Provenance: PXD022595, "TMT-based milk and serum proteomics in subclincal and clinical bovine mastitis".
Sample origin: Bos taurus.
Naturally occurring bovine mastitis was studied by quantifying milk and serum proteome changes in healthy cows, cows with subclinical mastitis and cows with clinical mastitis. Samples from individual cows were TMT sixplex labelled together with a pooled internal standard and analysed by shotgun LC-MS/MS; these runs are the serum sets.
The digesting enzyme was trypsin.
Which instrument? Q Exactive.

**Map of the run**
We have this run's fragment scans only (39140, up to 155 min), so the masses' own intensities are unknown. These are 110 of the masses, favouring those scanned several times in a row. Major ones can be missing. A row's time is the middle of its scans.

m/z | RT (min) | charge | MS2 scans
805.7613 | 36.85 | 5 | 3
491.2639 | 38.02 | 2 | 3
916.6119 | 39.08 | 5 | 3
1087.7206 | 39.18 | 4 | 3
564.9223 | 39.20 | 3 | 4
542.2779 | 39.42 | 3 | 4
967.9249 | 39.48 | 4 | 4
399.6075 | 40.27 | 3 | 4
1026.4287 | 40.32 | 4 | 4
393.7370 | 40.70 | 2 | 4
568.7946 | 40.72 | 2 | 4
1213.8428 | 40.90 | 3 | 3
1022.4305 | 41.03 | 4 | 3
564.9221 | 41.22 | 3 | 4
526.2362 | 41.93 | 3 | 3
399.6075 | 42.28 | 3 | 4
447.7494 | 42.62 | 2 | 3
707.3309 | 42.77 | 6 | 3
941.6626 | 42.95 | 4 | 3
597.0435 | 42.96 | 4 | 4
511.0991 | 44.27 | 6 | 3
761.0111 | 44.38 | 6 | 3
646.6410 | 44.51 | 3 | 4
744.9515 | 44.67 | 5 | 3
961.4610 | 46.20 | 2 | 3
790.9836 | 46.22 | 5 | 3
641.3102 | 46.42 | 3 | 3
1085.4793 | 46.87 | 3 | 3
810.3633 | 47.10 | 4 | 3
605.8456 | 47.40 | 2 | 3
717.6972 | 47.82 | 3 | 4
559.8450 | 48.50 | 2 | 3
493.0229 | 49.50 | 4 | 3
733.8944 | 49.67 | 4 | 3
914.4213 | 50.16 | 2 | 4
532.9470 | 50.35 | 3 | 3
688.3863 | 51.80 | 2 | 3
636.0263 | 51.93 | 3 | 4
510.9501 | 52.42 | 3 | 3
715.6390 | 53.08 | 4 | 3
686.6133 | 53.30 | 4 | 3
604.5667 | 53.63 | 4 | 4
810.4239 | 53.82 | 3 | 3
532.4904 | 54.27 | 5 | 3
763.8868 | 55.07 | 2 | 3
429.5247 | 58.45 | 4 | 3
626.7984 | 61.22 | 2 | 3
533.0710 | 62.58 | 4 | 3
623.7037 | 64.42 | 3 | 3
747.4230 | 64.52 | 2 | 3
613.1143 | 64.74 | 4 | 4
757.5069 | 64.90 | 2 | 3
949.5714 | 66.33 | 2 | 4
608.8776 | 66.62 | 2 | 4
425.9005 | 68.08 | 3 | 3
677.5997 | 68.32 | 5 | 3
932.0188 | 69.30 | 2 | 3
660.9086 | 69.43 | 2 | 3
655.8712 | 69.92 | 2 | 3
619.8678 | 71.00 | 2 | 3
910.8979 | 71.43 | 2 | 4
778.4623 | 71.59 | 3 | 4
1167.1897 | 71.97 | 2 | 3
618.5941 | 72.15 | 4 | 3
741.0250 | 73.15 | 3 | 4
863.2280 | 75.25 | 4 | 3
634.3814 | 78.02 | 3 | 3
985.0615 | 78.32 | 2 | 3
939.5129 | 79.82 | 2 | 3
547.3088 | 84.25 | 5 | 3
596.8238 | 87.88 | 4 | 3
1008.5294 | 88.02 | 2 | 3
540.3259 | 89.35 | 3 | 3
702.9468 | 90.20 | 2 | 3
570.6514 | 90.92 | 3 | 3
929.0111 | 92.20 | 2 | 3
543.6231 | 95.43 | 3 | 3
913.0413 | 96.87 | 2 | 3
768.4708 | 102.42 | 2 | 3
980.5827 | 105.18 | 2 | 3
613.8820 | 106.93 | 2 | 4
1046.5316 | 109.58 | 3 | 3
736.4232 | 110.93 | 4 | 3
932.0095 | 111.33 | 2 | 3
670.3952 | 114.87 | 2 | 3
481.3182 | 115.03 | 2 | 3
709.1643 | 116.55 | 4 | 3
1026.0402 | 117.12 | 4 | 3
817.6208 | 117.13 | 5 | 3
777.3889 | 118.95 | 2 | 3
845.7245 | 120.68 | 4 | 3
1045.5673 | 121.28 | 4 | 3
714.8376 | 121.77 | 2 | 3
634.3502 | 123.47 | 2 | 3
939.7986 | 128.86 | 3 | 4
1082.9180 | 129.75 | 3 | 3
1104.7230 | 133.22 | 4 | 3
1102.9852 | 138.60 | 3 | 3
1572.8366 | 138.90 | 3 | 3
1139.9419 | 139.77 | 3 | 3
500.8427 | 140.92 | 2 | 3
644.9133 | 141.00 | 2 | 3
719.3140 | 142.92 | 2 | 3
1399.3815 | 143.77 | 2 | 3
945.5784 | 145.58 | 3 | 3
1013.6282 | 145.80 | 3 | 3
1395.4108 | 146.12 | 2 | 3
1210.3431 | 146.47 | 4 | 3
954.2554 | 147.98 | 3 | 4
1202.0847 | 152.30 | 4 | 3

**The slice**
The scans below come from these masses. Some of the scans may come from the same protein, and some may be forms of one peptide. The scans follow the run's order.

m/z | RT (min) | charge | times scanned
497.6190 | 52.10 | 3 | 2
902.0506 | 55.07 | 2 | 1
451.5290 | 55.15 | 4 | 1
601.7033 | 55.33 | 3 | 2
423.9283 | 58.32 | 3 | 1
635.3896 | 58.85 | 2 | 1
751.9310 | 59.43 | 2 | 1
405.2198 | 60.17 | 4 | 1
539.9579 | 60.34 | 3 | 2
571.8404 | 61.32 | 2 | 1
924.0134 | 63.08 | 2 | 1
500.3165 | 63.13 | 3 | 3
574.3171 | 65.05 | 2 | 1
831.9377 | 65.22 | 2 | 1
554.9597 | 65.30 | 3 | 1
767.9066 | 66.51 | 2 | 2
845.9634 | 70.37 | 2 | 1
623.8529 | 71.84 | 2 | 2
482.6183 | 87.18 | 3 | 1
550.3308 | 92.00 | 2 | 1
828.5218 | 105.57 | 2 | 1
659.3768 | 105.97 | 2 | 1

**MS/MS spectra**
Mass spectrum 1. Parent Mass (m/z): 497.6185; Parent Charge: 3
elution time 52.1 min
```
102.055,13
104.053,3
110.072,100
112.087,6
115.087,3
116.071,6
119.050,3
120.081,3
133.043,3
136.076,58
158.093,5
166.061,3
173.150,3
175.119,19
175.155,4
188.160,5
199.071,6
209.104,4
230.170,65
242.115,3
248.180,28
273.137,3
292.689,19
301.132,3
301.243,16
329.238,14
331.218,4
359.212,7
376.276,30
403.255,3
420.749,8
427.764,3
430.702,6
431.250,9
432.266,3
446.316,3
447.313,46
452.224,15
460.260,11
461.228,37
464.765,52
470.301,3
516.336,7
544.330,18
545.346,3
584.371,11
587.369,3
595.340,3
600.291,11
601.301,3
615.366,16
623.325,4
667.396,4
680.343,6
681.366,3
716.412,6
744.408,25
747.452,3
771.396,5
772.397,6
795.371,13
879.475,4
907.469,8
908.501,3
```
Interpretation: [+229.1629]-GGSLAEYHAK[+229.1629]
Confidence: secure, 99%
Fragment annotation:
y1: 376.28
y2: 447.31
y3: 584.37
y3++: 292.69
b4: 544.33
b5: 615.37
b6: 744.41
b7: 907.47
a4: 516.34
a5: 587.37
a6: 716.41
a7: 879.48
internal HA: 209.10
imm E: 102.06
imm H: 110.07
imm Y: 136.08
intact tag: 230.17

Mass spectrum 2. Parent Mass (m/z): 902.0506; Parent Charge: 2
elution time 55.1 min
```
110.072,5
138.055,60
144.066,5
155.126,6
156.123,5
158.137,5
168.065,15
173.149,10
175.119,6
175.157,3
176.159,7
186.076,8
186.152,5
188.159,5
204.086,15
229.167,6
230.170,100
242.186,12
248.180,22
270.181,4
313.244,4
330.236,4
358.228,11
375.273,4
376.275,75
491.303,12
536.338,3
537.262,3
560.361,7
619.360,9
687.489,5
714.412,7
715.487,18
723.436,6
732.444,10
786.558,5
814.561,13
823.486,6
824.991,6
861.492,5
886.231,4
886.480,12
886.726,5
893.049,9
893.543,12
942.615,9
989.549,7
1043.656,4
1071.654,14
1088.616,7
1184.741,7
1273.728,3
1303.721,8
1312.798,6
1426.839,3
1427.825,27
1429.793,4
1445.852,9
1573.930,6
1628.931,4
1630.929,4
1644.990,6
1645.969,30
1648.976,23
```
Interpretation: [+229.1629]-QK[+229.1629]VQELQDK[+229.1629]
Confidence: secure, 99%
Fragment annotation:
y1: 376.28
y2: 491.30
y3: 619.36
y4: 732.44
y5: 861.49
y6: 989.55
y7: 1088.62
y8++: 723.44
b1: 358.23
b2: 715.49
b3: 814.56
b4: 942.62
b5: 1071.65
b5++: 536.34
b6: 1184.74
b7: 1312.80
b8: 1427.83
b8++: 714.41
a1: 330.24
a2: 687.49
a3: 786.56
a5: 1043.66
p-H2O++: 893.05
p-NH3++: 893.54
intact tag: 230.17

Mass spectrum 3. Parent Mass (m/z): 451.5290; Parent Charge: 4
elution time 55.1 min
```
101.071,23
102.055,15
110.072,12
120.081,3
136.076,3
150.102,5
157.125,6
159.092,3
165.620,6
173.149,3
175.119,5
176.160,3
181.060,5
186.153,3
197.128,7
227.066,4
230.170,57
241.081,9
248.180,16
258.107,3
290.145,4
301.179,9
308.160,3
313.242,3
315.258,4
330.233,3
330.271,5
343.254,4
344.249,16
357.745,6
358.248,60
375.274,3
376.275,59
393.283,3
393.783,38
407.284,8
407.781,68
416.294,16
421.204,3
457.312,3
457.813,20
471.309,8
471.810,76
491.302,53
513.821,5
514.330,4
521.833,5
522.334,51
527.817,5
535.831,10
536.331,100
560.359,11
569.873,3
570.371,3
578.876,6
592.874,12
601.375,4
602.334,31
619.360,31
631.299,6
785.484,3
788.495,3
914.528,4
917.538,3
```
Same neutral mass as scan 2, at another charge and at about the same time. Recurring here: that scan's b5++, y1, y2 and y3.
Interpretation: [+229.1629]-QK[+229.1629]VQELQDK[+229.1629]
Confidence: secure, 99%
Fragment annotation:
y1: 376.28
y2: 491.30
y3: 619.36
b2++: 358.25
b3++: 407.78
b4++: 471.81
b5++: 536.33
b6++: 592.87
y3-NH3: 602.33
y3-H2O++: 301.18
b5-NH3++: 527.82
a1: 330.23
internal QE: 258.11
imm Q: 101.07
imm E: 102.06
intact tag: 230.17

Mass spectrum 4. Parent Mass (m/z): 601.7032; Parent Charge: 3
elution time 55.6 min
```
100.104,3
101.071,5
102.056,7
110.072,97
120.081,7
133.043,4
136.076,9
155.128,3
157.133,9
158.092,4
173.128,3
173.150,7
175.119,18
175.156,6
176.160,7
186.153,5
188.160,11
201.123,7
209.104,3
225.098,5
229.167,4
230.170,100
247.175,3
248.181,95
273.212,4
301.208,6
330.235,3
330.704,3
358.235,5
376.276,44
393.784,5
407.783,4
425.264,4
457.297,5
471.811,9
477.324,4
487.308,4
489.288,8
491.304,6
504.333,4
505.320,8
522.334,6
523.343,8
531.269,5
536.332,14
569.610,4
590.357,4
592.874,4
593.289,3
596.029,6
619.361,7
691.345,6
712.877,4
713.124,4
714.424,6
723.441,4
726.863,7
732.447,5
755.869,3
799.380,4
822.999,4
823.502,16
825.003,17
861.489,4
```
Same neutral mass as scan 3, in a different charge state and at about the same time. Shared peaks include scan 3's b3++, b4++, b5++, b6++, y1, y2 and y3.
Interpretation: [+229.1629]-QK[+229.1629]VQELQDK[+229.1629]
Confidence: secure, 98%
Fragment annotation:
y1: 376.28
y2: 491.30
y3: 619.36
y4: 732.45
y5: 861.49
y8++: 723.44
b3++: 407.78
b4++: 471.81
b5++: 536.33
b6++: 592.87
b8++: 714.42
a1: 330.24
p-NH3+++: 596.03
imm Q: 101.07
imm E: 102.06
intact tag: 230.17

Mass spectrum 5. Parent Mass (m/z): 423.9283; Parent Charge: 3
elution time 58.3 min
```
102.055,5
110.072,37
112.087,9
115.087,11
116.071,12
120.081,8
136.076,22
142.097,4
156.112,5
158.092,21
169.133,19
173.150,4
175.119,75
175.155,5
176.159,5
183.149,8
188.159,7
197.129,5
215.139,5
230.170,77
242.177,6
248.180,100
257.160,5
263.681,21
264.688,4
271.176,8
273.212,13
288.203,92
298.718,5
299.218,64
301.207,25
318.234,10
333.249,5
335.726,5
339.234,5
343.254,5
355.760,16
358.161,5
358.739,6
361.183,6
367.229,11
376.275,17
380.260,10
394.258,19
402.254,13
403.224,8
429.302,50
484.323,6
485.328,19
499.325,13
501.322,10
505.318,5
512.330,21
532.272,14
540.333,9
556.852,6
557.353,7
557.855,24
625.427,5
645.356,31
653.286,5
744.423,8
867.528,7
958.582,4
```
Interpretation: AK[+229.1629]PVLEDLR
Confidence: secure, 99%
Fragment annotation:
y1: 175.12
y2: 288.20
y4: 532.27
y5: 645.36
y6: 744.42
b2: 429.30
b3++: 263.68
b4: 625.43
y1-NH3: 158.09
y2-NH3: 271.18
internal LED: 358.16
imm E: 102.06
imm R-NH3: 112.09
intact tag: 230.17

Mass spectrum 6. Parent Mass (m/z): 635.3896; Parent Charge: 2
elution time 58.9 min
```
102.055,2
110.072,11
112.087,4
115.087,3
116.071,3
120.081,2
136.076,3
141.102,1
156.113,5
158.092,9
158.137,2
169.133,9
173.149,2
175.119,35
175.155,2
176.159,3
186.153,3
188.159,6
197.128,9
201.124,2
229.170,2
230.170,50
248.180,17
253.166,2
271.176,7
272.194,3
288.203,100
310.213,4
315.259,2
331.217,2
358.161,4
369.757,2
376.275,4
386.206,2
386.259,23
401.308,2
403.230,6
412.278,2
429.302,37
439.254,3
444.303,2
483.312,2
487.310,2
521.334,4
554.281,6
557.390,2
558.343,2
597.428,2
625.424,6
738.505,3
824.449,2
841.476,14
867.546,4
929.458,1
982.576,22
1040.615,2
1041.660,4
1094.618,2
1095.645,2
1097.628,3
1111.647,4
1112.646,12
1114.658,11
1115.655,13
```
Same neutral mass as scan 5, in a different charge state. The peaks in common include that scan's b2, b4, y1 and y2.
Interpretation: AK[+229.1629]PVLEDLR
Confidence: secure, 99%
Fragment annotation:
y1: 175.12
y2: 288.20
y3: 403.23
y7: 841.48
b2: 429.30
b4: 625.42
b5: 738.51
b5++: 369.76
b6: 867.55
b7: 982.58
y1-NH3: 158.09
y2-NH3: 271.18
y3-NH3: 386.21
y7-NH3: 824.45
b2-NH3: 412.28
a2: 401.31
a4: 597.43
internal PV-CO: 169.13
internal PV: 197.13
internal PVL: 310.21
internal LED: 358.16
internal PVLE: 439.25
internal PVLED: 554.28
imm E: 102.06
imm R-NH3: 112.09
intact tag: 230.17

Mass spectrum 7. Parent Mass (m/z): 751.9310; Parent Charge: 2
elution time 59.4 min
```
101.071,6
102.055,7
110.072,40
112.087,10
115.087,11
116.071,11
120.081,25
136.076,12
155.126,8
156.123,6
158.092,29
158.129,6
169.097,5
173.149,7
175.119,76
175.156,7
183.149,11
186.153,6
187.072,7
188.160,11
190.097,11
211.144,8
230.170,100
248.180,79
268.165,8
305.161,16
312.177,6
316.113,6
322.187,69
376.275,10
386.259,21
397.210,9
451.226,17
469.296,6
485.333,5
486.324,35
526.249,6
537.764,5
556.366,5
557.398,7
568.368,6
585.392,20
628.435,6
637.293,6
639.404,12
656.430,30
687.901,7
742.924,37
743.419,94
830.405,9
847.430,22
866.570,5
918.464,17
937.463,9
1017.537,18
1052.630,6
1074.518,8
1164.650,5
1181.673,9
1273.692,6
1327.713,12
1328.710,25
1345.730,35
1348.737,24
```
Interpretation: QK[+229.1629]VAPLGEEFR
Confidence: secure, 99%
Fragment annotation:
y1: 175.12
y2: 322.19
y3: 451.23
y5: 637.29
y7: 847.43
y8: 918.46
y9: 1017.54
y10++: 687.90
b2: 486.32
b3: 585.39
b4: 656.43
b6: 866.57
b8: 1052.63
b9: 1181.67
y1-NH3: 158.09
y2-NH3: 305.16
y7-NH3: 830.41
b2-NH3: 469.30
b3-NH3: 568.37
b4-NH3: 639.40
b9-NH3: 1164.65
a1: 101.07
a3: 557.40
a4: 628.44
p-H2O++: 742.92
p-NH3++: 743.42
internal AP: 169.10
internal PL-CO: 183.15
internal GE: 187.07
internal PL: 211.14
internal VAP: 268.17
internal GEE: 316.11
internal PLGE: 397.21
internal PLGEE: 526.25
imm E: 102.06
imm R-NH3: 112.09
imm F: 120.08
intact tag: 230.17

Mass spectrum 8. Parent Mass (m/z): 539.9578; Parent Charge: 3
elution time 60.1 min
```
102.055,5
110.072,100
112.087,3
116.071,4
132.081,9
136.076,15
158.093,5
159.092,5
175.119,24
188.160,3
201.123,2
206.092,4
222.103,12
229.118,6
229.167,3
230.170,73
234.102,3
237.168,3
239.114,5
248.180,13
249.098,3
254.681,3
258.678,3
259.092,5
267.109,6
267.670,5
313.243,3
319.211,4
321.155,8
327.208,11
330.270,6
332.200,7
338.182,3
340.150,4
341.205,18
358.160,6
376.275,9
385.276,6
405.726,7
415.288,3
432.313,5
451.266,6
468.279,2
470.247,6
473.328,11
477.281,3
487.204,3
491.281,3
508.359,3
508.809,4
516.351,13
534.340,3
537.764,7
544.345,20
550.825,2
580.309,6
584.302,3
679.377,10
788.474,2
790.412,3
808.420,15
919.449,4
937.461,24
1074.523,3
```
Interpretation: K[+229.1629]WHEEVEIYR
Confidence: favoured, 75%
Could also be: [+229.1629]-KWHEEVEIYR [outside chance, 25%]
Fragment annotation (first sequence):
y1: 175.12
y2: 338.18
y3: 451.27
y4: 580.31
y5: 679.38
y6: 808.42
y7: 937.46
y8: 1074.52
y8++: 537.76
b2: 544.35
b3++: 341.21
b4++: 405.73
b5++: 470.25
b7++: 584.30
y1-NH3: 158.09
y2-NH3: 321.16
y6-H2O: 790.41
y7-H2O: 919.45
b3-H2O++: 332.20
a1: 330.27
a2: 516.35
internal EV-CO: 201.12
internal EV: 229.12
internal HE-CO: 239.11
internal HE-H2O: 249.10
internal EE: 259.09
internal HE: 267.11
internal EEV-H2O: 340.15
internal EEV: 358.16
internal EEVE: 487.20
imm E: 102.06
imm H: 110.07
imm R-NH3: 112.09
imm Y: 136.08
imm W: 159.09
intact tag: 230.17

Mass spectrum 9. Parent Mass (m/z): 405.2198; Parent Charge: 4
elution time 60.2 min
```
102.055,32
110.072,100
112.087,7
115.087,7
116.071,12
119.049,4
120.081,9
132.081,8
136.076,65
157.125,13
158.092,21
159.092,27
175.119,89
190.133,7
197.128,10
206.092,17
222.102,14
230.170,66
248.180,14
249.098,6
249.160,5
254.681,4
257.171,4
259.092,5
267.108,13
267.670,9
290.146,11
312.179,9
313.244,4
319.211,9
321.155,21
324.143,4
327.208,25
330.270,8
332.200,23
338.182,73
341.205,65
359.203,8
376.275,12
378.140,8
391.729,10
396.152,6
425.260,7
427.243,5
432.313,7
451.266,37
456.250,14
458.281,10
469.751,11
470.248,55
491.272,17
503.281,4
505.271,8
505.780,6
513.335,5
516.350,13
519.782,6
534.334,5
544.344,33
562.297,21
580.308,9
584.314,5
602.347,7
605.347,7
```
Interpretation: K[+229.1629]WHEEVEIYR
Confidence: favoured, 75%
Could also be: [+229.1629]-KWHEEVEIYR [outside chance, 20%]
Fragment annotation (first sequence):
y1: 175.12
y2: 338.18
y3: 451.27
y4: 580.31
b2: 544.34
b3++: 341.21
b5++: 470.25
b6++: 519.78
y1-NH3: 158.09
y2-NH3: 321.16
y4-H2O: 562.30
b3-H2O++: 332.20
a1: 330.27
a2: 516.35
internal HE-H2O: 249.10
internal EE: 259.09
internal HE: 267.11
internal WH: 324.14
internal HEE-H2O: 378.14
internal HEE: 396.15
imm E: 102.06
imm H: 110.07
imm R-NH3: 112.09
imm Y: 136.08
imm W: 159.09
intact tag: 230.17

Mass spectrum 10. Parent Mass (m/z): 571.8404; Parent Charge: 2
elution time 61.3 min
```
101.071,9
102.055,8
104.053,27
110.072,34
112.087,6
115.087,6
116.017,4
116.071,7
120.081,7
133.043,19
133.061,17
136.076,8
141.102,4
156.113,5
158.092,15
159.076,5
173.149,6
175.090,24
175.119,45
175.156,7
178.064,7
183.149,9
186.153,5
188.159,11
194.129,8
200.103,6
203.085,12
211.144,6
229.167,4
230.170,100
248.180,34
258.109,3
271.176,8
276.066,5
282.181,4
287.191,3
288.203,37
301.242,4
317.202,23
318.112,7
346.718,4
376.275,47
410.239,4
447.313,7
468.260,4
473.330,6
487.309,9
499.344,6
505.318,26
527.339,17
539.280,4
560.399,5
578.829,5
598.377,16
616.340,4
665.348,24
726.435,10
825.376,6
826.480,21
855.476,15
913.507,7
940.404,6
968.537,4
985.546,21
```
Interpretation: [+229.1629]-SPLAQELR
Confidence: secure, 99%
Fragment annotation:
y1: 175.12
y2: 288.20
y5: 616.34
y7: 826.48
b1: 317.20
b3: 527.34
b4: 598.38
b5: 726.44
b6: 855.48
y1-NH3: 158.09
y2-NH3: 271.18
a3: 499.34
internal PLA: 282.18
internal PLAQ: 410.24
internal PLAQE: 539.28
imm Q: 101.07
imm E: 102.06
imm R-NH3: 112.09
intact tag: 230.17

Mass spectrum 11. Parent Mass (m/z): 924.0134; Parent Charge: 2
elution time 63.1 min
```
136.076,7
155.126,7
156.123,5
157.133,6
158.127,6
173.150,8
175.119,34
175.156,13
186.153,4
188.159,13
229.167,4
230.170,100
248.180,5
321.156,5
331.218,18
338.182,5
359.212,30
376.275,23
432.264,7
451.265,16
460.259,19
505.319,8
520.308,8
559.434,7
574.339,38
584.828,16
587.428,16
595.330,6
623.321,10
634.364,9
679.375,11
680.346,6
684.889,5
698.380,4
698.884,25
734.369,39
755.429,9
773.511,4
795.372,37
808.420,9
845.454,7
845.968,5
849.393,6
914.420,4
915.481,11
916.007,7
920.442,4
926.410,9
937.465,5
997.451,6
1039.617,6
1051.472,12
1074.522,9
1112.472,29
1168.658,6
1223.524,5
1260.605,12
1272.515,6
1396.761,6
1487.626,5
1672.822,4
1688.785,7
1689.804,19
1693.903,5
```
Interpretation: [+229.1629]-K[+229.1629]WHEEVEIYR
Confidence: secure, 99%
Fragment annotation:
y1: 175.12
y2: 338.18
y3: 451.27
y5: 679.38
y6: 808.42
y7: 937.47
y8: 1074.52
y9: 1260.61
b1: 587.43
b2: 773.51
b4: 1039.62
b5: 1168.66
b5++: 584.83
b6++: 634.36
b7: 1396.76
b7++: 698.88
b8++: 755.43
y2-NH3: 321.16
y7-NH3: 920.44
a1: 559.43
imm Y: 136.08
intact tag: 230.17

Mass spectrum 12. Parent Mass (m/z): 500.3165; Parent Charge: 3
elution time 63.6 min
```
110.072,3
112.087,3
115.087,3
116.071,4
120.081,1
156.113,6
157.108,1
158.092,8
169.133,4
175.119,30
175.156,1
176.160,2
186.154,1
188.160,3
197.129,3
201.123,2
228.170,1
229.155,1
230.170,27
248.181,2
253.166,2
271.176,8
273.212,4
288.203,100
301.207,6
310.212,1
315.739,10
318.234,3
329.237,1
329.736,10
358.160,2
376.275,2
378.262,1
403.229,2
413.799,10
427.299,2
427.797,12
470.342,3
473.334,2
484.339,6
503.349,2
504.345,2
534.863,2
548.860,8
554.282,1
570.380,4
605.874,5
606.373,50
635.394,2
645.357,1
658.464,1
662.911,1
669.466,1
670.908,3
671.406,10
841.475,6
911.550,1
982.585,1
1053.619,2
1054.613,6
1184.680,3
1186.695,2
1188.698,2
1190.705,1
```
Against scan 6, the neutral mass is about 229.16 Da heavier. Shared peaks include scan 6's y1, y2, y3 and y7. Shifted by that mass, divided by the ion's charge: that scan's b2 to 658.46, b5++ to 484.34.
Interpretation: [+229.1629]-AK[+229.1629]PVLEDLR
Confidence: secure, 99%
Fragment annotation:
y1: 175.12
y2: 288.20
y3: 403.23
y5: 645.36
y7: 841.48
b1: 301.21
b2: 658.46
b2++: 329.74
b3++: 378.26
b4++: 427.80
b5++: 484.34
b6++: 548.86
b7++: 606.37
b8++: 662.91
y1-H2O: 157.11
y1-NH3: 158.09
y2-NH3: 271.18
a1: 273.21
internal PV-CO: 169.13
internal PV: 197.13
internal PVL: 310.21
internal LED: 358.16
internal PVLED: 554.28
imm R-NH3: 112.09
intact tag: 230.17

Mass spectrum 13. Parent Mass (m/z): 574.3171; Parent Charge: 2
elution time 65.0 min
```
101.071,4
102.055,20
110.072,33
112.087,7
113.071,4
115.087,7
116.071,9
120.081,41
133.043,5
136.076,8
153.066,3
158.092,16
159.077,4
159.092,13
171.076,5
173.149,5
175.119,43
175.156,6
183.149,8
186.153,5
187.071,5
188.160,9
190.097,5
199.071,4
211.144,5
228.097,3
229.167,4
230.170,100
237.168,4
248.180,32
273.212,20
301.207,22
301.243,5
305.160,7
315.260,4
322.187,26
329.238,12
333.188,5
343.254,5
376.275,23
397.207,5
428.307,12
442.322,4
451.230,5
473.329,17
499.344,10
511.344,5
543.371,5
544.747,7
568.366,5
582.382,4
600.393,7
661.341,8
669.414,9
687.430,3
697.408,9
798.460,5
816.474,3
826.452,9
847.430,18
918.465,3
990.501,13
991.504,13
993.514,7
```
Compared with scan 7, this peptide measures about 355.23 Da lighter. Shared peaks include scan 7's y1, y2, y3 and y7. Shifted by that mass: that scan's b4 to 301.21 (b1 here), b6 to 511.34 (b3 here), b8 to 697.41 (b5 here), b9 to 826.45 (b6 here).
Interpretation: [+229.1629]-APLGEEFR
Confidence: secure, 99%
Fragment annotation:
y1: 175.12
y2: 322.19
y3: 451.23
y7: 847.43
b1: 301.21
b3: 511.34
b4: 568.37
b5: 697.41
b6: 826.45
y1-NH3: 158.09
y2-NH3: 305.16
a1: 273.21
a5: 669.41
a6: 798.46
internal PLGE: 397.21
imm E: 102.06
imm R-NH3: 112.09
imm F: 120.08
intact tag: 230.17

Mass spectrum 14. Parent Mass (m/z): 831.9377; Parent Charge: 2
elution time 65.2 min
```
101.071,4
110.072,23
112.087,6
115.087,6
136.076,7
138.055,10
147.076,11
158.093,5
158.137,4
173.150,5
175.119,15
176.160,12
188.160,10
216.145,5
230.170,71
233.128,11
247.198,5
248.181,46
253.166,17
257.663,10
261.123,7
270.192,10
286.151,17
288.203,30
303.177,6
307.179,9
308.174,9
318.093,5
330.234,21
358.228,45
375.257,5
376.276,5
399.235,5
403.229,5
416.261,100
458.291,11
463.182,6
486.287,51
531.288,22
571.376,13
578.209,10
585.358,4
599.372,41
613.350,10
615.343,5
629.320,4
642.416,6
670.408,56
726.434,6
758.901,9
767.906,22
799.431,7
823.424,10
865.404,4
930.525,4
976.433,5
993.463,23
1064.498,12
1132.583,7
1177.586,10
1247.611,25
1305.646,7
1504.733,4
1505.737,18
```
Interpretation: [+229.1629]-QQLAPYSDDLRQ
Confidence: secure, 99%
Fragment annotation:
y1: 147.08
y2: 303.18
y3: 416.26
y4: 531.29
y8: 993.46
y9: 1064.50
y10: 1177.59
y11: 1305.65
b1: 358.23
b2: 486.29
b3: 599.37
b4: 670.41
b6: 930.53
b8: 1132.58
b9: 1247.61
b11++: 758.90
y2-NH3: 286.15
y3-NH3: 399.24
y8-NH3: 976.43
a1: 330.23
a2: 458.29
a3: 571.38
a4: 642.42
p-NH3++: 823.42
internal PY-CO: 233.13
internal PY: 261.12
internal LR: 270.19
internal SDD: 318.09
internal PYSD: 463.18
internal PYSDD: 578.21
imm Q: 101.07
imm R-NH3: 112.09
imm Y: 136.08
intact tag: 230.17

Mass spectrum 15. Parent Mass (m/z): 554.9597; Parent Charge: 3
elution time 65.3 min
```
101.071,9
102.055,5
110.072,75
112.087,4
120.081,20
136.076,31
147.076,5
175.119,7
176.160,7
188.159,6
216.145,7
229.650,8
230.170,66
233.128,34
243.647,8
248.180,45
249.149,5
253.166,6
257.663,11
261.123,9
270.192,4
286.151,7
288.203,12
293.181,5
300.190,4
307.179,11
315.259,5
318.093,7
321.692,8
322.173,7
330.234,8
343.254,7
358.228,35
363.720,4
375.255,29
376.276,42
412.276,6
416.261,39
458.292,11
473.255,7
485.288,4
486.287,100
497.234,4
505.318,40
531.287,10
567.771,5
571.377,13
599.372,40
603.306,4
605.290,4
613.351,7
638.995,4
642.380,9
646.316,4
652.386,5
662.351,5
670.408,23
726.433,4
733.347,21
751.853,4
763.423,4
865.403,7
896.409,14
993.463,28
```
Same neutral mass as scan 14, at another charge and at about the same time. The peaks in common include that scan's b1, b2, b3, b4, y1, y3, y4 and y8.
Interpretation: [+229.1629]-QQLAPYSDDLRQ
Confidence: secure, 99%
Fragment annotation:
y1: 147.08
y3: 416.26
y4: 531.29
y5: 646.32
y6: 733.35
y7: 896.41
y8: 993.46
y8++: 497.23
b1: 358.23
b2: 486.29
b3: 599.37
b4: 670.41
y2-NH3: 286.15
a1: 330.23
a2: 458.29
a3: 571.38
internal PY-CO: 233.13
internal PY: 261.12
internal LR: 270.19
internal SDD: 318.09
imm Q: 101.07
imm R-NH3: 112.09
imm Y: 136.08
intact tag: 230.17

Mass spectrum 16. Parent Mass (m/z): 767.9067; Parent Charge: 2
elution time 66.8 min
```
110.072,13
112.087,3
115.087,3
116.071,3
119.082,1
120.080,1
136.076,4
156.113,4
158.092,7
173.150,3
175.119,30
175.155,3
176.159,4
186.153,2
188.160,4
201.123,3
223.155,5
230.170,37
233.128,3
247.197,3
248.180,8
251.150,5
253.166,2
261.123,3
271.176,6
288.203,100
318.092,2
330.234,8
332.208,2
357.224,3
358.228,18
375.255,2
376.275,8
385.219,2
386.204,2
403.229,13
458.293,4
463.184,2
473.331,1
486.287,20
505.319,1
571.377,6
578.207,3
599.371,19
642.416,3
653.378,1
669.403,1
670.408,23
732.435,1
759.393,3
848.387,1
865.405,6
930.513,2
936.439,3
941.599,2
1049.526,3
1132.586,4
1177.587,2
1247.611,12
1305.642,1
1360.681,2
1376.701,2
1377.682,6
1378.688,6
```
Relative to scan 15, this peptide measures about 128.06 Da lighter. The peaks in common include scan 15's b1, b2, b3 and b4. Moved by the same mass: that scan's y3 to 288.20 (y2 here), y4 to 403.23 (y3 here), y8 to 865.41 (y7 here).
Interpretation: [+229.1629]-QQLAPYSDDLR
Confidence: secure, 99%
Fragment annotation:
y1: 175.12
y2: 288.20
y3: 403.23
y7: 865.41
y8: 936.44
y9: 1049.53
y10: 1177.59
b1: 358.23
b2: 486.29
b3: 599.37
b4: 670.41
b8: 1132.59
b9: 1247.61
y1-NH3: 158.09
y2-NH3: 271.18
y3-H2O: 385.22
y3-NH3: 386.20
b4-NH3: 653.38
a1: 330.23
a2: 458.29
a3: 571.38
a4: 642.42
p-NH3++: 759.39
internal PY-CO: 233.13
internal PY: 261.12
internal SDD: 318.09
internal PYSD: 463.18
internal PYSDD: 578.21
imm R-NH3: 112.09
imm Y: 136.08
intact tag: 230.17

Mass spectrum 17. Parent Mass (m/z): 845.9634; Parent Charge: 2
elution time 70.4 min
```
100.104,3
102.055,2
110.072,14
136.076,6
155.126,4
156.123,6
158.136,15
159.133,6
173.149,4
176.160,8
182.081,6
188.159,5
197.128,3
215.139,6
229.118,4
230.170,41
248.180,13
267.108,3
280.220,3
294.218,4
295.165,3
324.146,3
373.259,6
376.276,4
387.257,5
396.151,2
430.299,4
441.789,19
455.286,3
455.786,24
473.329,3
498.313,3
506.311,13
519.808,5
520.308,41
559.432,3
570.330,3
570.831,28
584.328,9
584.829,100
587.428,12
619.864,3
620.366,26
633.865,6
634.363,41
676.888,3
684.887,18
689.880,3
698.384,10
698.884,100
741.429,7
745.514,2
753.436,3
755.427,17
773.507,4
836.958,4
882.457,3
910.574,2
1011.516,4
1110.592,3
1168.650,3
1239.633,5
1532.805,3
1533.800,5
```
Against scan 11, this peptide measures about 156.10 Da lighter. Recurring here: that scan's b1, b2, b5, b5++, b6++, b7++ and b8++. Shifted by that mass: that scan's y2 to 182.08 (y1 here), y3 to 295.17 (y2 here).
Interpretation: [+229.1629]-K[+229.1629]WHEEVEIY
Confidence: secure, 99%
Fragment annotation:
y1: 182.08
y2: 295.17
b1: 587.43
b2: 773.51
b3: 910.57
b4++: 520.31
b5: 1168.65
b5++: 584.83
b6++: 634.36
b7++: 698.88
b8++: 755.43
b7-H2O++: 689.88
a1: 559.43
a2: 745.51
p-H2O++: 836.96
internal EV: 229.12
internal HE: 267.11
internal WH: 324.15
internal HEE: 396.15
imm E: 102.06
imm H: 110.07
imm Y: 136.08
intact tag: 230.17

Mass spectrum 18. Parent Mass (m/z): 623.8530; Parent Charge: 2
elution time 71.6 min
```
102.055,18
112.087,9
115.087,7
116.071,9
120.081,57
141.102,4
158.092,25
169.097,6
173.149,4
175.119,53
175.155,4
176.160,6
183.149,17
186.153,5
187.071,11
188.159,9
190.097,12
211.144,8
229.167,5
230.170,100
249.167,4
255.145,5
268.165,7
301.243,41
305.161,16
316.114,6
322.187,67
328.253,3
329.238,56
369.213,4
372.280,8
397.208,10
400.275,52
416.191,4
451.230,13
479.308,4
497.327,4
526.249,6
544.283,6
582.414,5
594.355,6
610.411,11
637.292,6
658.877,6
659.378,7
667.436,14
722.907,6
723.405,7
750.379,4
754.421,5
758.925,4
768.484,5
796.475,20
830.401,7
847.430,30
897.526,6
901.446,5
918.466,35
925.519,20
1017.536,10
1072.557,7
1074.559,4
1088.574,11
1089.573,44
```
Against scan 13, the neutral mass is about 99.07 Da heavier. Shared peaks include scan 13's y1, y2, y3 and y7. Shifted by that mass: that scan's b1 to 400.28 (b2 here), b3 to 610.41 (b4 here), b4 to 667.44 (b5 here), b5 to 796.48 (b6 here), b6 to 925.52 (b7 here).
Interpretation: [+229.1629]-VAPLGEEFR
Confidence: secure, 99%
Fragment annotation:
y1: 175.12
y2: 322.19
y3: 451.23
y5: 637.29
y6: 750.38
y7: 847.43
y8: 918.47
b1: 329.24
b2: 400.28
b3: 497.33
b4: 610.41
b5: 667.44
b6: 796.48
b7: 925.52
y1-NH3: 158.09
y2-NH3: 305.16
y7-NH3: 830.40
y8-NH3: 901.45
a1: 301.24
a2: 372.28
a4: 582.41
a6: 768.48
a7: 897.53
internal AP-CO: 141.10
internal AP: 169.10
internal PL-CO: 183.15
internal GE: 187.07
internal PL: 211.14
internal PLG: 268.17
internal GEE: 316.11
internal PLGE: 397.21
internal PLGEE: 526.25
imm E: 102.06
imm R-NH3: 112.09
imm F: 120.08
intact tag: 230.17

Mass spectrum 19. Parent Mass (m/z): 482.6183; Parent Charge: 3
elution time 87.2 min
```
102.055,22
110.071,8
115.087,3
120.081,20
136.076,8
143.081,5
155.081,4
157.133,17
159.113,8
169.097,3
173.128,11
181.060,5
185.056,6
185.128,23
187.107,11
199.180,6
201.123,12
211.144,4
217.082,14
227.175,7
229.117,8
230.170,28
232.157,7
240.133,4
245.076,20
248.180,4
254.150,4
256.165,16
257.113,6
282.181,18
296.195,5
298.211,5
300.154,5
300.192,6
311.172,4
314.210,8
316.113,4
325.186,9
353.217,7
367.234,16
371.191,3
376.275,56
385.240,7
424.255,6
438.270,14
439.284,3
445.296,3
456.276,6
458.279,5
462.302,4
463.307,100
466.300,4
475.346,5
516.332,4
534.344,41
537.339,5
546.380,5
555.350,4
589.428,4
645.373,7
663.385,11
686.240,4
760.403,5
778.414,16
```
Interpretation: VSILAAIDEASK[+229.1629]
Confidence: secure, 99%
Fragment annotation:
y1: 376.28
y2: 463.31
y2++: 232.16
y3: 534.34
y4: 663.39
y5: 778.41
b2: 187.11
b3: 300.19
b6: 555.35
y2-H2O: 445.30
y3-H2O: 516.33
y4-H2O: 645.37
y5-H2O: 760.40
b2-H2O: 169.10
b3-H2O: 282.18
b5-H2O: 466.30
b6-H2O: 537.34
a2: 159.11
internal AA-CO: 115.09
internal AA: 143.08
internal LA-CO: 157.13
internal SI-CO: 173.13
internal LA: 185.13
internal IL-CO: 199.18
internal SI: 201.12
internal DE-CO: 217.08
internal IL: 227.18
internal ID: 229.12
internal DE: 245.08
internal LAA: 256.17
internal ILA: 298.21
internal AID: 300.15
internal DEA: 316.11
internal AAID: 371.19
imm E: 102.06
intact tag: 230.17

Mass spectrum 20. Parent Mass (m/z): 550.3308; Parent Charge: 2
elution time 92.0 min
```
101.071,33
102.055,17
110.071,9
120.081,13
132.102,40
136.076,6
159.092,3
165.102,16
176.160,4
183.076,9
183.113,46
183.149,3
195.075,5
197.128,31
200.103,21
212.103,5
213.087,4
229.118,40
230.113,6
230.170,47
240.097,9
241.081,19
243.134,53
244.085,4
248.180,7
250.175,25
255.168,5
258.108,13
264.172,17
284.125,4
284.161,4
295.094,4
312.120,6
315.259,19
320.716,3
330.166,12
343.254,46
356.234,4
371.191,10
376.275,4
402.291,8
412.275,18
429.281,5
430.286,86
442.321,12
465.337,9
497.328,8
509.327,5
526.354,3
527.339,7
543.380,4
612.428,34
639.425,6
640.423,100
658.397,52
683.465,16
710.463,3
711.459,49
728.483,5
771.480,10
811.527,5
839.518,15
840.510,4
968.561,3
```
Interpretation: [+229.1629]-LSPLAQEL
Confidence: secure, 99%
Fragment annotation:
y1: 132.10
b1: 343.25
b2: 430.29
b3: 527.34
b4: 640.42
b5: 711.46
b6: 839.52
b7: 968.56
y2-H2O: 243.13
y3-H2O: 371.19
b2-H2O: 412.28
b3-H2O: 509.33
a1: 315.26
a2: 402.29
a4: 612.43
a5: 683.47
a6: 811.53
internal AQ: 200.10
internal QE-CO: 230.11
internal QE-H2O: 240.10
internal QE: 258.11
imm Q: 101.07
imm E: 102.06
intact tag: 230.17

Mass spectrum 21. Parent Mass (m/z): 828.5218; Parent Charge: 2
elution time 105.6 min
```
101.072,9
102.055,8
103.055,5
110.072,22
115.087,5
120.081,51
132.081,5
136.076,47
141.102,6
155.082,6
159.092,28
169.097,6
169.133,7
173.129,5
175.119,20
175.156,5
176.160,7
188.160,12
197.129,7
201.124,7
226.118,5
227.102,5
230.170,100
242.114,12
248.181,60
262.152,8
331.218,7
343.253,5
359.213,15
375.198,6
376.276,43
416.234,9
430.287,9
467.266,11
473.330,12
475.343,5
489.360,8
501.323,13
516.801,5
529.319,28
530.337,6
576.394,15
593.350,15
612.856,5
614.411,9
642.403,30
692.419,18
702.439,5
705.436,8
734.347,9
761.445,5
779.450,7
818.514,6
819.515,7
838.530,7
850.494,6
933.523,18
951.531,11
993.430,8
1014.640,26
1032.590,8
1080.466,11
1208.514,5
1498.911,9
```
Interpretation: [+229.1629]-Q[+0.9840]GLLPVLESLK[+229.1629]
Confidence: secure, 99%
Fragment annotation:
y1: 376.28
y2: 489.36
y3: 576.39
y4: 705.44
y5: 818.51
y7: 1014.64
b1: 359.21
b2: 416.23
b3: 529.32
b4: 642.40
b6: 838.53
a1: 331.22
a3: 501.32
a4: 614.41
p-H2O++: 819.52
imm E: 102.06
intact tag: 230.17

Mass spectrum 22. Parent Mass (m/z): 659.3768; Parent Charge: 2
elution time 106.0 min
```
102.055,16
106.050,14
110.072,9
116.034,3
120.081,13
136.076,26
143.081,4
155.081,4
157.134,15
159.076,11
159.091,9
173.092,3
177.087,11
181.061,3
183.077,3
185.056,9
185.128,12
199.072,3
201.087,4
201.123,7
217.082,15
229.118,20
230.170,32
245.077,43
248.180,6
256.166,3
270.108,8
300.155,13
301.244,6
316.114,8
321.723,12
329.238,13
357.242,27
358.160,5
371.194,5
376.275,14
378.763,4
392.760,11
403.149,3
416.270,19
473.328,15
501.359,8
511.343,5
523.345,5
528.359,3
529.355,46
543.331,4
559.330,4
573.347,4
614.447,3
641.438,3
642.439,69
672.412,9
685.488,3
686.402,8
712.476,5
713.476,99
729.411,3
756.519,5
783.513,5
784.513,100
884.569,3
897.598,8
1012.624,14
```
Interpretation: [+229.1629]-VSILAAIDEAS
Confidence: secure, 99%
Fragment annotation:
y1: 106.05
y2: 177.09
b1: 329.24
b2: 416.27
b3: 529.36
b4: 642.44
b5: 713.48
b6: 784.51
b7: 897.60
b8: 1012.62
y2-H2O: 159.08
y4-H2O: 403.15
b3-H2O: 511.34
a1: 301.24
a3: 501.36
a4: 614.45
a6: 756.52
internal AA: 143.08
internal LA-CO: 157.13
internal EA-CO: 173.09
internal EA-H2O: 183.08
internal LA: 185.13
internal EA: 201.09
internal SI: 201.12
internal DE-CO: 217.08
internal ID: 229.12
internal DE: 245.08
internal LAA: 256.17
internal AID: 300.16
internal DEA: 316.11
internal IDE: 358.16
internal AAID: 371.19
imm E: 102.06
intact tag: 230.17

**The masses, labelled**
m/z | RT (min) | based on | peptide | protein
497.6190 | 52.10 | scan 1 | [+229.1629]-GGSLAEYHAK[+229.1629] | APOA1
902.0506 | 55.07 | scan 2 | [+229.1629]-QK[+229.1629]VQELQDK[+229.1629] | APOA1
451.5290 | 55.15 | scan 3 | [+229.1629]-QK[+229.1629]VQELQDK[+229.1629] | APOA1
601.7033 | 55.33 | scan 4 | [+229.1629]-QK[+229.1629]VQELQDK[+229.1629] | APOA1
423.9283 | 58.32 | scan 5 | AK[+229.1629]PVLEDLR | APOA1
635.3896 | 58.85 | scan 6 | AK[+229.1629]PVLEDLR | APOA1
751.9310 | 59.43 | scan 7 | QK[+229.1629]VAPLGEEFR | APOA1
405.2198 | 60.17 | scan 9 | K[+229.1629]WHEEVEIYR (site uncertain) | APOA1
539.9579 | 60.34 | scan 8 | K[+229.1629]WHEEVEIYR (site uncertain) | APOA1
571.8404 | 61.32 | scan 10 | [+229.1629]-SPLAQELR | APOA1
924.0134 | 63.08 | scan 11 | [+229.1629]-K[+229.1629]WHEEVEIYR | APOA1
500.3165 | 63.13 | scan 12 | [+229.1629]-AK[+229.1629]PVLEDLR | APOA1
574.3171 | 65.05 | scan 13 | [+229.1629]-APLGEEFR | APOA1
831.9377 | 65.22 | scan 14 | [+229.1629]-QQLAPYSDDLRQ | APOA1
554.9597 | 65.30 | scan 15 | [+229.1629]-QQLAPYSDDLRQ | APOA1
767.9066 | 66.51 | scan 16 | [+229.1629]-QQLAPYSDDLR | APOA1
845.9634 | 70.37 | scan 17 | [+229.1629]-K[+229.1629]WHEEVEIY | APOA1
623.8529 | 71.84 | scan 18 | [+229.1629]-VAPLGEEFR | APOA1
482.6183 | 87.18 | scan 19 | VSILAAIDEASK[+229.1629] | APOA1
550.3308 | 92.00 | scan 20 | [+229.1629]-LSPLAQEL | APOA1
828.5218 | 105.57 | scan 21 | [+229.1629]-Q[+0.9840]GLLPVLESLK[+229.1629] | APOA1
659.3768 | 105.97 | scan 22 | [+229.1629]-VSILAAIDEAS | APOA1

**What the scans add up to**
- Scans 1, 2, 3, 4, 5, 6, 7, 8, 9, 10, 11, 12, 13, 14, 15, 16, 17, 18, 19, 20, 21 and 22: 15 peptides of Apolipoprotein A-I (APOA1, P15497). These scans cover residues 130-150, 155-172, 184-195, 208-217 and 229-260 of its 265 residues.